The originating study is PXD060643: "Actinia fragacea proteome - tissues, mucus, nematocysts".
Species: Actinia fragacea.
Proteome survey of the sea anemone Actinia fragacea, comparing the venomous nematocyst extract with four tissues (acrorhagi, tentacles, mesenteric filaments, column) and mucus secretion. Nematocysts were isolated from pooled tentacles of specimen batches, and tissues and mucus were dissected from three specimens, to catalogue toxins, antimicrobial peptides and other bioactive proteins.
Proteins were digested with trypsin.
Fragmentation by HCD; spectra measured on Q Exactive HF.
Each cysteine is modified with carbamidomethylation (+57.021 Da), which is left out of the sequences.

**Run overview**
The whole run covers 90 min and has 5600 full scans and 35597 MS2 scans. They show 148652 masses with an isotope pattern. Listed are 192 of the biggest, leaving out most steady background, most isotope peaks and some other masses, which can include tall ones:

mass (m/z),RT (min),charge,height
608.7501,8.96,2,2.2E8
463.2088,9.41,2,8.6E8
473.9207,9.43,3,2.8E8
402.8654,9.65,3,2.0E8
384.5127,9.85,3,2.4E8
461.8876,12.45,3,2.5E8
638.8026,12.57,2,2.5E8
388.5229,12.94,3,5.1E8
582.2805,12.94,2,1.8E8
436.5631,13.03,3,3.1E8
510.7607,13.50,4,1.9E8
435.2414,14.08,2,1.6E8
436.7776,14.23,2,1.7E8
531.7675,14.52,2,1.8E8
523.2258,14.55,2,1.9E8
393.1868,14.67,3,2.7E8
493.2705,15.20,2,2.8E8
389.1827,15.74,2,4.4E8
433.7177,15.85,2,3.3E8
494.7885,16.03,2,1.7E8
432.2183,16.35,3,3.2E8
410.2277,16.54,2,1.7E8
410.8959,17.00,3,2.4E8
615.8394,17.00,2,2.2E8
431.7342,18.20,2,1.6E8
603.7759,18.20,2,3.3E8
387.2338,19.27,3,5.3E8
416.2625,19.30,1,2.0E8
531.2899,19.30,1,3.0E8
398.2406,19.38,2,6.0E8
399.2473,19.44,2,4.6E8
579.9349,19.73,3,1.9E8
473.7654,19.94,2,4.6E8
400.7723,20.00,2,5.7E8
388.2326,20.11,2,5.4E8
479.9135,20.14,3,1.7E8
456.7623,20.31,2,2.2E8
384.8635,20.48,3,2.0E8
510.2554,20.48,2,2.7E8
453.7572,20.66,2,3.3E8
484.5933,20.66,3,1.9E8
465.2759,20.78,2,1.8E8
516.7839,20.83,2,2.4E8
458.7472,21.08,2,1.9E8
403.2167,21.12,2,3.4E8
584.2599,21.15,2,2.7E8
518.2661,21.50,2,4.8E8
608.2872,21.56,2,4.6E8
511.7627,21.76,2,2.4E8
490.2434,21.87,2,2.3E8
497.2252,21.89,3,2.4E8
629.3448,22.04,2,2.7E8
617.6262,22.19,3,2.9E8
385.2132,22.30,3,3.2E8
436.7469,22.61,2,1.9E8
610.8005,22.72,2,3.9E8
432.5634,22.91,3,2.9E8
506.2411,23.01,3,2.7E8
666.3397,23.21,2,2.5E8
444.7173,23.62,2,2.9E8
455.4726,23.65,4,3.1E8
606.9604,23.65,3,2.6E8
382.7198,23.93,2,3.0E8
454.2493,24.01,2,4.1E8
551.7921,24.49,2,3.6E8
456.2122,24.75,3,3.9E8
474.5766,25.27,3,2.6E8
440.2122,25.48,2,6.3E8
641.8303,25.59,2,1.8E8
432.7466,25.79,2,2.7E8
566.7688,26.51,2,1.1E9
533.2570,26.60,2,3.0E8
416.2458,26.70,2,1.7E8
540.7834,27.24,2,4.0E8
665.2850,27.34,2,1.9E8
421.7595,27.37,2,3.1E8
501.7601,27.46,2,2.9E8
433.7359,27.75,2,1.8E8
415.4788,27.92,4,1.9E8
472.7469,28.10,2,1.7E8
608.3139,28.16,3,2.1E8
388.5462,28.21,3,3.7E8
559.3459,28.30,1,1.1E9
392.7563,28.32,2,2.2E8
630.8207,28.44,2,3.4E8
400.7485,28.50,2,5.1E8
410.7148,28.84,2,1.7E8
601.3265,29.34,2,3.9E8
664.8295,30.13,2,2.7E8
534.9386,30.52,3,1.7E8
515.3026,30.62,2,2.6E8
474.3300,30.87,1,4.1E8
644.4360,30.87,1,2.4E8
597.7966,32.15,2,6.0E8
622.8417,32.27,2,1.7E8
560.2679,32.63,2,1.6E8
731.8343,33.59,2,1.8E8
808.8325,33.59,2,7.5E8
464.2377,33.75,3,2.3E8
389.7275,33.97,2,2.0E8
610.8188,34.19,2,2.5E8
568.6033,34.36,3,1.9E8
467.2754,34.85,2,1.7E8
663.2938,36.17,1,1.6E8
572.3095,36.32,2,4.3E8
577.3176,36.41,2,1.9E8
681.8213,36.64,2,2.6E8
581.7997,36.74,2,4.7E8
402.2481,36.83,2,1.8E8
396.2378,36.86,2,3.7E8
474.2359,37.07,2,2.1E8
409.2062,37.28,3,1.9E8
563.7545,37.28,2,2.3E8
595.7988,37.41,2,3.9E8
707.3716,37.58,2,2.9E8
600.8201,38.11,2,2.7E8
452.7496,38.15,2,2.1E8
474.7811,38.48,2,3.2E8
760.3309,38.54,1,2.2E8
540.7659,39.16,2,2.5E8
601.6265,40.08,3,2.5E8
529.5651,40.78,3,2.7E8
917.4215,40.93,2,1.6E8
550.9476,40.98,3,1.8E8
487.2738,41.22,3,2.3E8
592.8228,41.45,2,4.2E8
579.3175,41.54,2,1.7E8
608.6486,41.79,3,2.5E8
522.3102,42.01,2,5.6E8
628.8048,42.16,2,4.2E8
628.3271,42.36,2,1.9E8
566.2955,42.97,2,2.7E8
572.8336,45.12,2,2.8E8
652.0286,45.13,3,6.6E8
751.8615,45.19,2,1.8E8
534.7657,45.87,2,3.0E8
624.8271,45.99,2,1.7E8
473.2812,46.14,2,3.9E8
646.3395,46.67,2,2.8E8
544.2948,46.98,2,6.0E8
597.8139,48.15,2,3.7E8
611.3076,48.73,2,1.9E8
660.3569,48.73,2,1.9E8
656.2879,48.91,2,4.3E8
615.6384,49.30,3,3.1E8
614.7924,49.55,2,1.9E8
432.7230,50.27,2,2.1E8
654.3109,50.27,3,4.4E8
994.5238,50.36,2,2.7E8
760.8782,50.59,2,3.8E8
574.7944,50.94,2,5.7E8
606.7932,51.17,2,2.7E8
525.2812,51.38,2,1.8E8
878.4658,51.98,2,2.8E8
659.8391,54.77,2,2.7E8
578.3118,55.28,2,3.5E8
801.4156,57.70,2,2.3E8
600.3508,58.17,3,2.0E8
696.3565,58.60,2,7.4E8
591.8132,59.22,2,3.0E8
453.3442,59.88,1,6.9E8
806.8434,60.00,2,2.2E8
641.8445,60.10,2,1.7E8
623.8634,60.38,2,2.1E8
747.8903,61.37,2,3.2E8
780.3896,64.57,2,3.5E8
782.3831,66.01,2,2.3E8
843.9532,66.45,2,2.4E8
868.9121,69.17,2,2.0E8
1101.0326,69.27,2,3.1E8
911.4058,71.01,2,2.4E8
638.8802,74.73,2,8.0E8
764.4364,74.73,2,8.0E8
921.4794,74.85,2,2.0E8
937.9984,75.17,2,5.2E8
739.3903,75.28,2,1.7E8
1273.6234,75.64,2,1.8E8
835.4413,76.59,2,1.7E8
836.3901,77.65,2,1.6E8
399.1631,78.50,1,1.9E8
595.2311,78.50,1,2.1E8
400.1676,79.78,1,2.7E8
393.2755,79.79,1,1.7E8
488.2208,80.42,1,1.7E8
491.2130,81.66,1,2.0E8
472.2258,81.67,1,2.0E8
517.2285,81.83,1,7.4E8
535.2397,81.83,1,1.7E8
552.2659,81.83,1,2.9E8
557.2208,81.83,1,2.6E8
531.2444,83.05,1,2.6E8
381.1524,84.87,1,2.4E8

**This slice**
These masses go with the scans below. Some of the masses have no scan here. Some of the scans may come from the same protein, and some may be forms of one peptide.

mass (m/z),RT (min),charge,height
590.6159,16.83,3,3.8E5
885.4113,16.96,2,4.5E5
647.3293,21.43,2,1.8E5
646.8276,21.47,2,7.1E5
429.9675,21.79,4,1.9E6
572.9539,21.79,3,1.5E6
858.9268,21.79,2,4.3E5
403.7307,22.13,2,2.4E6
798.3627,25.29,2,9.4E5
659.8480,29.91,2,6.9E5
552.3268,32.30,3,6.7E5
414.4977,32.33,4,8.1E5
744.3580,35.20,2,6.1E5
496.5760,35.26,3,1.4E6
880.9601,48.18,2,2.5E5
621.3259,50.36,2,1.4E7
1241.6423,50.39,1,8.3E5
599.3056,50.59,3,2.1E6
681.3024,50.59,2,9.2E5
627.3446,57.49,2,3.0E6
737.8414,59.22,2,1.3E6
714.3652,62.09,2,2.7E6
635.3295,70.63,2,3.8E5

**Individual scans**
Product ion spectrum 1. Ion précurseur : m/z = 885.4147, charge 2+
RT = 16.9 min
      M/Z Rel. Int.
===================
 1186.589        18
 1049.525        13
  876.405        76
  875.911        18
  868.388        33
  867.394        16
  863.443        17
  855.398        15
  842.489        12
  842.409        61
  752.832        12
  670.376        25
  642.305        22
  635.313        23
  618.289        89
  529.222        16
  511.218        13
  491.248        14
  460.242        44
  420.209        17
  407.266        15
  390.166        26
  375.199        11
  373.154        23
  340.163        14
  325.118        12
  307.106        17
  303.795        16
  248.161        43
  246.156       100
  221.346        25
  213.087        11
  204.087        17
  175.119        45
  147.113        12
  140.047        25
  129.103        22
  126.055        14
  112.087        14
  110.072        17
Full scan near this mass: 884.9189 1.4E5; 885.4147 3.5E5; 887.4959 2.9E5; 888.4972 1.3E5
Assignment: QSTEHHWSSVVAGDTK via the M+1 peak [85%]
Source protein: NudC domain-containing protein 1 (LOC116296445, A0A6P8I5Q9, Actinia tenebrosa)
Annotation:
110.07,Imm-H
129.10,y1-H2O
147.11,y1
248.16,y2
420.21,y4
491.25,y5
752.83,b14-NH3++
863.44,y9
875.91,precursor-H2O++
876.41,precursor-NH3++
1049.53,y10
1186.59,y11

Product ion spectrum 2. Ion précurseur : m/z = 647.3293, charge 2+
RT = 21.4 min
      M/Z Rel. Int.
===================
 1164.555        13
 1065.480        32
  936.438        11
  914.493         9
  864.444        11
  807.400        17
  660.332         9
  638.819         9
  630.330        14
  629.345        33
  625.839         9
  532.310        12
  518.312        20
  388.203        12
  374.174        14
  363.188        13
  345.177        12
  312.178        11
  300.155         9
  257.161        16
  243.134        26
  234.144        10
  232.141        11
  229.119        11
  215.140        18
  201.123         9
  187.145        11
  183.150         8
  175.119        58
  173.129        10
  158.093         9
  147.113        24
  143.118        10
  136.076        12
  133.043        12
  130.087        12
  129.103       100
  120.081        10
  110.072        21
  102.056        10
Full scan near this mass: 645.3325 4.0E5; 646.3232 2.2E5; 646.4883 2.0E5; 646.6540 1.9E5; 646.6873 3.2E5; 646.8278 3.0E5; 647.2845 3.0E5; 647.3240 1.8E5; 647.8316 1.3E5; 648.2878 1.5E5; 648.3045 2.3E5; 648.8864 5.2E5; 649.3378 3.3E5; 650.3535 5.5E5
Assignment: KVEEFVEAEGR via the M+1 peak [99%]
Source protein: methylmalonyl-CoA mutase (LOC116299207, A0A6P8I564, Actinia tenebrosa)
Annotation:
102.06,Imm-E
120.08,Imm-F
158.09,y1-NH3
175.12,y1
232.14,y2
300.16,internal-VEA
660.33,y6
807.40,y7
936.44,y8
1065.48,y9
1164.56,y10

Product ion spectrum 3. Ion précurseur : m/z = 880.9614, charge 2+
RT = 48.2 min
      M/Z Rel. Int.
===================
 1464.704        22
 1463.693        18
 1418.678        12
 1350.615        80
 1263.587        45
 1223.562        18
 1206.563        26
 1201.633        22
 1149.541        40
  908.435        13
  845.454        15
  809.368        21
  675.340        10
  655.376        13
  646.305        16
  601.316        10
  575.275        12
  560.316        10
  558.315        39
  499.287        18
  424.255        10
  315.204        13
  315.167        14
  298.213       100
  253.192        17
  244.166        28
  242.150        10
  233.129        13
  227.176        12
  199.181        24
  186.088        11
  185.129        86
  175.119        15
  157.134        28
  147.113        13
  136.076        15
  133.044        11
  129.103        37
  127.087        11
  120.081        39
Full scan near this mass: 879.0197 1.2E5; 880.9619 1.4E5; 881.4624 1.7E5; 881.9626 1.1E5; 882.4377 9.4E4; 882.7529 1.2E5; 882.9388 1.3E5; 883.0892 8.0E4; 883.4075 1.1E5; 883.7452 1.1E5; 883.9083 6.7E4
Assignment: unknown

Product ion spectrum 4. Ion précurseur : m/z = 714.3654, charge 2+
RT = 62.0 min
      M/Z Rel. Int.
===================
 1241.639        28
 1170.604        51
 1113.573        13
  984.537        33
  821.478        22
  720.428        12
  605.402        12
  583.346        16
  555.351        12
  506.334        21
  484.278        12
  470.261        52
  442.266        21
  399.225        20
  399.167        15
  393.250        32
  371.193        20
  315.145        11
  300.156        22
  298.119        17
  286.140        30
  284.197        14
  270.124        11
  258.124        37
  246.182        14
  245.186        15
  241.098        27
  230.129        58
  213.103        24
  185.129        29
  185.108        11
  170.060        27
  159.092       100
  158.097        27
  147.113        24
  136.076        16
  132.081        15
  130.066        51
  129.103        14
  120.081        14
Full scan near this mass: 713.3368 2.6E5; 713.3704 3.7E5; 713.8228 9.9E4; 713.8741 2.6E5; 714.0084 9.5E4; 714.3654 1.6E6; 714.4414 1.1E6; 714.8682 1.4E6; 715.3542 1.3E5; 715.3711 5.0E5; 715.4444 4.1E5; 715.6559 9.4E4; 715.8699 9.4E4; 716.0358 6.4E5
Assignment: WAGEYTDVIFVK [99%]
Source protein: Thioredoxin (LOC116302669, A0A6P8IM54, Actinia tenebrosa)
Annotation:
120.08,Imm-F
129.10,y1-H2O
136.08,Imm-Y
147.11,y1
159.09,Imm-W
230.13,a2
246.18,y2
258.12,b2
315.15,b3
393.25,y3
506.33,y4
605.40,y5
720.43,y6
821.48,y7
984.54,y8
1113.57,y9
1170.60,y10
1241.64,y11

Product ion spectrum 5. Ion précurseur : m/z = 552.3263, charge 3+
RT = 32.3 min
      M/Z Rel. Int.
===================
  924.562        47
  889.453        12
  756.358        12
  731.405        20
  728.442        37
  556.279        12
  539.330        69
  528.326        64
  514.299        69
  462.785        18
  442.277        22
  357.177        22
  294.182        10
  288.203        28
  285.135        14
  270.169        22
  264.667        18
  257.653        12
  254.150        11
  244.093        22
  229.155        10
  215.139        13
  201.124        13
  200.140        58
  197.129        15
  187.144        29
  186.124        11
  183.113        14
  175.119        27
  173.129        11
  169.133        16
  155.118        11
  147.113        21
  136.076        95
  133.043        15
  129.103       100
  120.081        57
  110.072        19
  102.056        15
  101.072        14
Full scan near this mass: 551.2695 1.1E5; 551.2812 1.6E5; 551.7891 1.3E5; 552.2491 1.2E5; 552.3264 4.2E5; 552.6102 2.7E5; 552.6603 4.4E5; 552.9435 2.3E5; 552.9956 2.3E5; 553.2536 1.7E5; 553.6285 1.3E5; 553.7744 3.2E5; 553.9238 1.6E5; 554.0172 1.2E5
Assignment: FKNEIVPVSIPQKR [90%]
Source protein: acetyl-CoA C-acetyltransferase (LOC116304251, A0A6P8IS66, Actinia tenebrosa)
Annotation:
101.07,Imm-Q
102.06,Imm-E
120.08,Imm-F
175.12,y1
264.67,y4++
357.18,internal-NEI
462.79,y8++
528.33,y4
728.44,y6
731.41,b6
924.56,y8

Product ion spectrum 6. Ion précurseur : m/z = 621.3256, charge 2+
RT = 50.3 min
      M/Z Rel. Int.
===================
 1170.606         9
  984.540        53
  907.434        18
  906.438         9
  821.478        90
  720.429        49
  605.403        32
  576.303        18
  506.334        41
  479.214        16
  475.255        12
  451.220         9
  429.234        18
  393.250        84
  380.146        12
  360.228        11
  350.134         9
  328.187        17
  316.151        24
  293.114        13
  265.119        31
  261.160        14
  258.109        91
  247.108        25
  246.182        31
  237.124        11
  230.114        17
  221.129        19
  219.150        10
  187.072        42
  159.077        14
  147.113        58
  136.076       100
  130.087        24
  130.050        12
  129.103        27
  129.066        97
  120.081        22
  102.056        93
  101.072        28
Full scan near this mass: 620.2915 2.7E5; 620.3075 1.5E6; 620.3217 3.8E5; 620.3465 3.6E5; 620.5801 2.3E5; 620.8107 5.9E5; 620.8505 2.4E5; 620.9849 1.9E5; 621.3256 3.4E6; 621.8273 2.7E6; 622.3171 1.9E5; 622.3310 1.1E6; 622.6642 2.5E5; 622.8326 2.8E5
Against scan 4, the neutral mass is about 186.08 Da lighter. Recurring here: that scan's y2, y3, y4, y5, y6, y7, y8 and y10. Moved by the same mass: scan 4's b3 to 129.07 (b2 here).
Assignment: AGEYTDVIFVK [99%]
Source protein: Thioredoxin (LOC116302669, A0A6P8IM54, Actinia tenebrosa)
Annotation:
101.07,a2
102.06,Imm-E
120.08,Imm-F
129.07,b2
129.10,y1-H2O
130.09,y1-NH3
136.08,Imm-Y
147.11,y1
159.08,internal-GE-CO
187.07,internal-GE
230.11,a3
237.12,internal-YT-CO
246.18,y2
247.11,internal-YT-H2O
258.11,b3
261.16,internal-IF
265.12,internal-YT
293.11,internal-EY
316.15,internal-TDV
328.19,internal-DVI
350.13,internal-GEY
360.23,internal-VIF
380.15,internal-YTD
393.25,y3
429.23,internal-TDVI
475.26,internal-DVIF
479.21,internal-YTDV
506.33,y4
605.40,y5
720.43,y6
821.48,y7
984.54,y8
1170.61,y10

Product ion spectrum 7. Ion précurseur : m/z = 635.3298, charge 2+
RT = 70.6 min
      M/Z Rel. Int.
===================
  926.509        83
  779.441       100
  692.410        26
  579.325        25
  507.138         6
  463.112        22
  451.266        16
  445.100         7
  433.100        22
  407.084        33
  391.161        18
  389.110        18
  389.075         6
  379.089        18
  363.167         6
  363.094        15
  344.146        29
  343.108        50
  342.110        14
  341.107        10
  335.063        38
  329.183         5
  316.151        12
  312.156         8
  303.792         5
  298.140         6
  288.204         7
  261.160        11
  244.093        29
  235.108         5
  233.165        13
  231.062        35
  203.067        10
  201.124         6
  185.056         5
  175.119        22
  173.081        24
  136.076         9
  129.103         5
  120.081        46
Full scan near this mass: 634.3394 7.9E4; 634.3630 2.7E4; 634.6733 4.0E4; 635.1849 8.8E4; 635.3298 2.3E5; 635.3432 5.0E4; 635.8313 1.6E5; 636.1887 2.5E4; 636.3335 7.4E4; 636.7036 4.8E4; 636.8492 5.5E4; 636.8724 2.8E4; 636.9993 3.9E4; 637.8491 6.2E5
Assignment: DDLFSLQYIR [99%]
Source protein: NudC domain-containing protein 1 (LOC116296445, A0A6P8I5Q9, Actinia tenebrosa)
Annotation:
120.08,Imm-F
136.08,Imm-Y
175.12,y1
201.12,internal-SL
203.07,a2
231.06,b2
233.17,internal-LF-CO
235.11,internal-FS
261.16,internal-LF
288.20,y2
316.15,a3
329.18,internal-SLQ
344.15,b3
451.27,y3
579.33,y4
692.41,y5
779.44,y6
926.51,y7

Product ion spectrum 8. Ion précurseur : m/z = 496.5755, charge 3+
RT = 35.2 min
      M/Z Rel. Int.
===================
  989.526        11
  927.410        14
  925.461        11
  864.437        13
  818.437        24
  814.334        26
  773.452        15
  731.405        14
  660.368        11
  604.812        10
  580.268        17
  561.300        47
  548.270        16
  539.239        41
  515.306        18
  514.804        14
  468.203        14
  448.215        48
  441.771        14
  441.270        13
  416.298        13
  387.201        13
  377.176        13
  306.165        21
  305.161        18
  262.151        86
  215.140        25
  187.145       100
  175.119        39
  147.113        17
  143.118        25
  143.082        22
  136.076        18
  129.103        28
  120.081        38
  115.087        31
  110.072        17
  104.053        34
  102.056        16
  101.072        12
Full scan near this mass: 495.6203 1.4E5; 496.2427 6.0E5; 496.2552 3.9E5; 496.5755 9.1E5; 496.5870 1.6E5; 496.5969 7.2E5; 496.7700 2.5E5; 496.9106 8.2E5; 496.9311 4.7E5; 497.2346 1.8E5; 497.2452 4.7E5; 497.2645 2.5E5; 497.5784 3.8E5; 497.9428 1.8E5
Assignment: HIGCAMSGLIADSR [99%]
Source protein: Proteasome subunit alpha type (LOC116305451, A0A6P8IZM9, Actinia tenebrosa)
Annotation:
104.05,Imm-M
110.07,Imm-H
175.12,y1
262.15,y2
377.18,y3
448.22,y4
468.20,b4
539.24,b5
561.30,y5
731.41,y7
814.33,b8
818.44,y8
927.41,b9

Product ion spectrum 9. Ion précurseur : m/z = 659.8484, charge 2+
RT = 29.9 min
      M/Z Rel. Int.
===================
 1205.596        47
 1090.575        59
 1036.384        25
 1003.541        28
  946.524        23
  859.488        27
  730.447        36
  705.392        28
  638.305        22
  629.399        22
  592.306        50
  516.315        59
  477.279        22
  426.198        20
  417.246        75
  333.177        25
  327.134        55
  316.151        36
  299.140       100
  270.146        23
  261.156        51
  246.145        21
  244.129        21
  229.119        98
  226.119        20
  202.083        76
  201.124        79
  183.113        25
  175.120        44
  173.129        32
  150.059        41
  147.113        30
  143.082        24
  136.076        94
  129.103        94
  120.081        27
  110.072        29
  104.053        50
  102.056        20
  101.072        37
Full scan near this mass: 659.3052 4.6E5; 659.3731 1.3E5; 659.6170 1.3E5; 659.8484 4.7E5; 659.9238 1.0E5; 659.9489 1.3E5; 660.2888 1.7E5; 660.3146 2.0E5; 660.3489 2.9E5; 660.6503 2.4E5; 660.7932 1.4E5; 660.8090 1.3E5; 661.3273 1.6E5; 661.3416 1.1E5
Assignment: IDSGSETIVGVNK [99%]
Source protein: methylmalonyl-CoA mutase (LOC116299207, A0A6P8I564, Actinia tenebrosa)
Annotation:
102.06,Imm-E
129.10,y1-H2O
147.11,y1
201.12,a2
229.12,b2
244.13,y2-NH3
261.16,y2
316.15,b3
417.25,y4
516.32,y5
629.40,y6
730.45,y7
859.49,y8
946.52,y9
1003.54,y10
1090.58,y11
1205.60,y12

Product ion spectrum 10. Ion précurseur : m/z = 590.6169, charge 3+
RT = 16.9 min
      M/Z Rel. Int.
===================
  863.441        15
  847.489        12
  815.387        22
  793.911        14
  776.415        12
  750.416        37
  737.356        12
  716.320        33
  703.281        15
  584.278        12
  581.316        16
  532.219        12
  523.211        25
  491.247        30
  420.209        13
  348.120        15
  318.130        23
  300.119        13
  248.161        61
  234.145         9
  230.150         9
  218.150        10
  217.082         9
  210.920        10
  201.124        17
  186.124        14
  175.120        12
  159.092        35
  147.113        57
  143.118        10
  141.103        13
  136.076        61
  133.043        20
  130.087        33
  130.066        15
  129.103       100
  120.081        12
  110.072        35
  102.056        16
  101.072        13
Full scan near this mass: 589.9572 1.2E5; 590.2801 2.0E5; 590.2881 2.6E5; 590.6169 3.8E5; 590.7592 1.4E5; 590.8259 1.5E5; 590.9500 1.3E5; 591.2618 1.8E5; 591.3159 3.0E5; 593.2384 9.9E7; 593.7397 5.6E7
Assignment: QSTEHHWSSVVAGDTK via the M+1 peak [90%]
Source protein: NudC domain-containing protein 1 (LOC116296445, A0A6P8I5Q9, Actinia tenebrosa)
Annotation:
101.07,a1
102.06,Imm-E
110.07,Imm-H
129.10,y1-H2O
130.09,y1-NH3
147.11,y1
159.09,Imm-W
217.08,internal-DT
230.15,y2-H2O
248.16,y2
300.12,b3-NH3
318.13,internal-STE
420.21,y4
491.25,y5
532.22,b9-NH3++
584.28,precursor-H2O+++
703.28,b6-NH3
776.42,y8
863.44,y9

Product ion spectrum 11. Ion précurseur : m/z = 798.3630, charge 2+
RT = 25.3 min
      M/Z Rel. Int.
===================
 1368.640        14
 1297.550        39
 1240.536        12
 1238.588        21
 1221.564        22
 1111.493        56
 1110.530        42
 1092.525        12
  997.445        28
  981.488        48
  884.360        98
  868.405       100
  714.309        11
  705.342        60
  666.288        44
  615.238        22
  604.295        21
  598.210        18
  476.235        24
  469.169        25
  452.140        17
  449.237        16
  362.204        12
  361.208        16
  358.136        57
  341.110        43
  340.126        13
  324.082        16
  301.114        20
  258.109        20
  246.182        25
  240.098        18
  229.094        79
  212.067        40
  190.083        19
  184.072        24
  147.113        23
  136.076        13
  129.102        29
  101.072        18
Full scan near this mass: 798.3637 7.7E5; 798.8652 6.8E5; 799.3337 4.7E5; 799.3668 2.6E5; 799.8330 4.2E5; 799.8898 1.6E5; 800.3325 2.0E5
Assignment: unidentified

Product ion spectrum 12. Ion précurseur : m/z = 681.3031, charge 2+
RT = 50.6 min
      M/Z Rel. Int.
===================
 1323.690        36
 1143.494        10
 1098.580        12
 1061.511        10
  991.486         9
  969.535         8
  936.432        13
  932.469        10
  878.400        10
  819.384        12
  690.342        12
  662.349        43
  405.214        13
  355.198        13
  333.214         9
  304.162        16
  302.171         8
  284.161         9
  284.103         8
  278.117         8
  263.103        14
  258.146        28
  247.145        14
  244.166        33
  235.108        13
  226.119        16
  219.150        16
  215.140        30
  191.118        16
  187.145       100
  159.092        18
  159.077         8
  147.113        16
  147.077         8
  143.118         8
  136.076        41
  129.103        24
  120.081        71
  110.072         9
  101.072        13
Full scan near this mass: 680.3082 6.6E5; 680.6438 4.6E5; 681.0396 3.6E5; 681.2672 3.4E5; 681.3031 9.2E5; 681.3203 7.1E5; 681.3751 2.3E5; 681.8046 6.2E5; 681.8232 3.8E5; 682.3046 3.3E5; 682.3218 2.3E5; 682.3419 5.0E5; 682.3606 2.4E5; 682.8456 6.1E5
Assignment: FDYGEYLDDPK [70%]
Source protein: Uncharacterized protein LOC116308077 (LOC116308077, A0A6P8J941, Actinia tenebrosa), if the peptide is right
Annotation:
120.08,Imm-F
129.10,y1-H2O
136.08,Imm-Y
147.11,y1
235.11,a2
244.17,y2
263.10,b2
936.43,y8

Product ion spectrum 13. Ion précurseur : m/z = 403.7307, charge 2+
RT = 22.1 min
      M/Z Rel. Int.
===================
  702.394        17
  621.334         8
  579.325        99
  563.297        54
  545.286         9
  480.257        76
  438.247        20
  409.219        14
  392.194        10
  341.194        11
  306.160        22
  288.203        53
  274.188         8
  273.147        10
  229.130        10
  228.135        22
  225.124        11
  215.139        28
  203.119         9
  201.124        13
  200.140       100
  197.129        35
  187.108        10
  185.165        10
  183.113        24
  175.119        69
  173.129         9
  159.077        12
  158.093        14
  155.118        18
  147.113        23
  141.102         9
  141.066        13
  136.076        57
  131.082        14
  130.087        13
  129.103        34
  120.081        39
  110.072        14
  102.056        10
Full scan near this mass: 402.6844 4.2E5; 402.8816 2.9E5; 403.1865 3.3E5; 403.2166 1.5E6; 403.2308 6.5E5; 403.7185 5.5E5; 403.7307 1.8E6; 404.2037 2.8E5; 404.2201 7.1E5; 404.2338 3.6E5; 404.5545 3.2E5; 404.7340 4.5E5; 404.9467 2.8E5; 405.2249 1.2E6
Assignment: NLVAYAR [95%]
Source protein: Beta-hexosaminidase (LOC116303294, A0A6P8INP9, Actinia tenebrosa)
Annotation:
136.08,Imm-Y
158.09,y1-NH3
175.12,y1
200.14,a2
228.14,b2
229.13,y2-NH3
392.19,y3-NH3
409.22,y3
480.26,y4
579.33,y5

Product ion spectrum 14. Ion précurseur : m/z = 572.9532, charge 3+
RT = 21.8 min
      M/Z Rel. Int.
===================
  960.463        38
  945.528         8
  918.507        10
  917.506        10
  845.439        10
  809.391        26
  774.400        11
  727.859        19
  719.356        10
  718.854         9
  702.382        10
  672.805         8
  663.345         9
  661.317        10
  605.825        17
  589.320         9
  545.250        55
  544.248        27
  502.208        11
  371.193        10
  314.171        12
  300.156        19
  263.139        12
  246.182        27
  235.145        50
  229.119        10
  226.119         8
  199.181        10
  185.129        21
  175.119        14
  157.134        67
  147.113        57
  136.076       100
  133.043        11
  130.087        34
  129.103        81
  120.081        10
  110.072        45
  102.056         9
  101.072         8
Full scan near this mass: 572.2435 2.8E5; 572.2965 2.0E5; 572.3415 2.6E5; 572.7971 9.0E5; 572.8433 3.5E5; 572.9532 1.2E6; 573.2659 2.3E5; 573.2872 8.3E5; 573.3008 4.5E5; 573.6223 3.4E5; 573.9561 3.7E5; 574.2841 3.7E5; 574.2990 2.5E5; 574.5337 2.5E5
Assignment: VYEDHQDKIDEVVK [99%]
Source protein: Reticulon-like protein (LOC116292711, A0A6P8HLT4, Actinia tenebrosa)
Annotation:
101.07,Imm-Q
102.06,Imm-E
110.07,Imm-H
129.10,y1-H2O
130.09,y1-NH3
136.08,Imm-Y
147.11,y1
229.12,internal-ID
235.15,a2
246.18,y2
263.14,b2
589.32,y5
605.83,y10++
663.35,y11++
718.85,y12-H2O++
719.36,y12-H2O++ 13C
727.86,y12++
809.39,y13++
945.53,y8

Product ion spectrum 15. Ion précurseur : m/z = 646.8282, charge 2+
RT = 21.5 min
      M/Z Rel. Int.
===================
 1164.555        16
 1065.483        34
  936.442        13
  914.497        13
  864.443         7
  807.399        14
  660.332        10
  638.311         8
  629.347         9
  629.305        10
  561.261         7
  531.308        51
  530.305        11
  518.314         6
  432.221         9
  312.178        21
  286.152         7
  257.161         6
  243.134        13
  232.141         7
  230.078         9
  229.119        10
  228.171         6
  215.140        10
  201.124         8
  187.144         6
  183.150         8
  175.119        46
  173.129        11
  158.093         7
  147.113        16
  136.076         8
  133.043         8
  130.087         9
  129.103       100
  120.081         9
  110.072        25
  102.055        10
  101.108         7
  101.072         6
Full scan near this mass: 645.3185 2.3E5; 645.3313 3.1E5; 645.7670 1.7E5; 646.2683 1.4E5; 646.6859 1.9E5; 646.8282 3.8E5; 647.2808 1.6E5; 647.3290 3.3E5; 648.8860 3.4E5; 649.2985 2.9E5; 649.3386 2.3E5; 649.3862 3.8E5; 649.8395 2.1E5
Assignment: KVEEFVEAEGR [99%]
Source protein: methylmalonyl-CoA mutase (LOC116299207, A0A6P8I564, Actinia tenebrosa)
Annotation:
101.11,a1
102.06,Imm-E
120.08,Imm-F
158.09,y1-NH3
175.12,y1
228.17,b2
232.14,y2
432.22,y4
561.26,y5
638.31,precursor-NH3++
660.33,y6
807.40,y7
936.44,y8
1065.48,y9
1164.56,y10

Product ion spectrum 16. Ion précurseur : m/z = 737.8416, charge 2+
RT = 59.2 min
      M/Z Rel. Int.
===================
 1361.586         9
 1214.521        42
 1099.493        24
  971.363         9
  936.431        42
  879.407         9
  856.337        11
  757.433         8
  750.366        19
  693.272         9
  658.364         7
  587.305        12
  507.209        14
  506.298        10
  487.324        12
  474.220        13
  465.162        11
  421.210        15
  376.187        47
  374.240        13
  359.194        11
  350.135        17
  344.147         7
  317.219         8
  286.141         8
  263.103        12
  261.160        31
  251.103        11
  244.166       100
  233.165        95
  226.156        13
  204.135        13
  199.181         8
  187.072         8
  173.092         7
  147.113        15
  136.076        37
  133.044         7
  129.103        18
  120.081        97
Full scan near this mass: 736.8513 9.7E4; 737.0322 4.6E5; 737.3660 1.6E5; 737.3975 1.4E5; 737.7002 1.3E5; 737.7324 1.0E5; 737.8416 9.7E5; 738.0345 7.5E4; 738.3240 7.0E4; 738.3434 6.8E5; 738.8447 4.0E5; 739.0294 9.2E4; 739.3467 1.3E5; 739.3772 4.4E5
Assignment: LFDYGEYLDDPK [99%]
Source protein: Uncharacterized protein LOC116308077 (LOC116308077, A0A6P8J941, Actinia tenebrosa)
Annotation:
120.08,Imm-F
129.10,y1-H2O
136.08,Imm-Y
147.11,y1
187.07,internal-GE
226.16,y2-H2O
233.17,a2
244.17,y2
261.16,b2
263.10,internal-FD
344.15,internal-LDD
350.14,internal-YGE
359.19,y3
376.19,b3
465.16,internal-DYGE
474.22,y4
507.21,internal-YLDD
587.31,y5
750.37,y6
879.41,y7
936.43,y8
1099.49,y9
1214.52,y10
1361.59,y11

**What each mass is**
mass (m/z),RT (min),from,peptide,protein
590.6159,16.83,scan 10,QSTEHHWSSVVAGDTK via the M+1 peak,NudC domain-containing protein 1 (A0A6P8I5Q9)
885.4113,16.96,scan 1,QSTEHHWSSVVAGDTK via the M+1 peak,NudC domain-containing protein 1 (A0A6P8I5Q9)
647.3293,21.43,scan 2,KVEEFVEAEGR via the M+1 peak,methylmalonyl-CoA mutase (A0A6P8I564)
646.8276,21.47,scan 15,KVEEFVEAEGR,methylmalonyl-CoA mutase (A0A6P8I564)
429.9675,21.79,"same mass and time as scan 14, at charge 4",VYEDHQDKIDEVVK,Reticulon-like protein (A0A6P8HLT4)
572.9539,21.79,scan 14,VYEDHQDKIDEVVK,Reticulon-like protein (A0A6P8HLT4)
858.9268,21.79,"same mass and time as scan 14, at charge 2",VYEDHQDKIDEVVK,Reticulon-like protein (A0A6P8HLT4)
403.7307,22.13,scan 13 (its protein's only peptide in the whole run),NLVAYAR,Beta-hexosaminidase (A0A6P8INP9) (rests on one peptide)
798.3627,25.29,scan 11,no label,-
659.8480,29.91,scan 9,IDSGSETIVGVNK,methylmalonyl-CoA mutase (A0A6P8I564)
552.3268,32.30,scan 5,FKNEIVPVSIPQKR,acetyl-CoA C-acetyltransferase (A0A6P8IS66)
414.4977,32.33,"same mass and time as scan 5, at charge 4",FKNEIVPVSIPQKR,acetyl-CoA C-acetyltransferase (A0A6P8IS66)
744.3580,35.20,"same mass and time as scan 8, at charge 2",HIGCAMSGLIADSR,Proteasome subunit alpha type (A0A6P8IZM9)
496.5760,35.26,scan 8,HIGCAMSGLIADSR,Proteasome subunit alpha type (A0A6P8IZM9)
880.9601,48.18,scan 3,no label,-
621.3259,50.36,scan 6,AGEYTDVIFVK,Thioredoxin (A0A6P8IM54)
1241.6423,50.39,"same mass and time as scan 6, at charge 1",AGEYTDVIFVK,Thioredoxin (A0A6P8IM54)
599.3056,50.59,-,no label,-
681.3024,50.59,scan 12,FDYGEYLDDPK (uncertain),"Uncharacterized protein LOC116308077 (A0A6P8J941), if the peptide is right"
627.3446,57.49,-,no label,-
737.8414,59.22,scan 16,LFDYGEYLDDPK,Uncharacterized protein LOC116308077 (A0A6P8J941)
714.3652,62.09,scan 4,WAGEYTDVIFVK,Thioredoxin (A0A6P8IM54)
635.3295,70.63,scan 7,DDLFSLQYIR,NudC domain-containing protein 1 (A0A6P8I5Q9)

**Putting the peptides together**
- Scans 1, 7 and 10: 2 peptides of NudC domain-containing protein 1 (LOC116296445, A0A6P8I5Q9, Actinia tenebrosa). These scans cover residues 45-54 and 370-385 of its 593 residues.
- Scans 2, 9 and 15: 2 peptides of methylmalonyl-CoA mutase (LOC116299207, A0A6P8I564, Actinia tenebrosa). These scans cover residues 474-486 and 598-608 of its 746 residues.
- Scans 4 and 6: 2 peptides of Thioredoxin (LOC116302669, A0A6P8IM54, Actinia tenebrosa). These scans cover residues 46-57 of its 106 residues.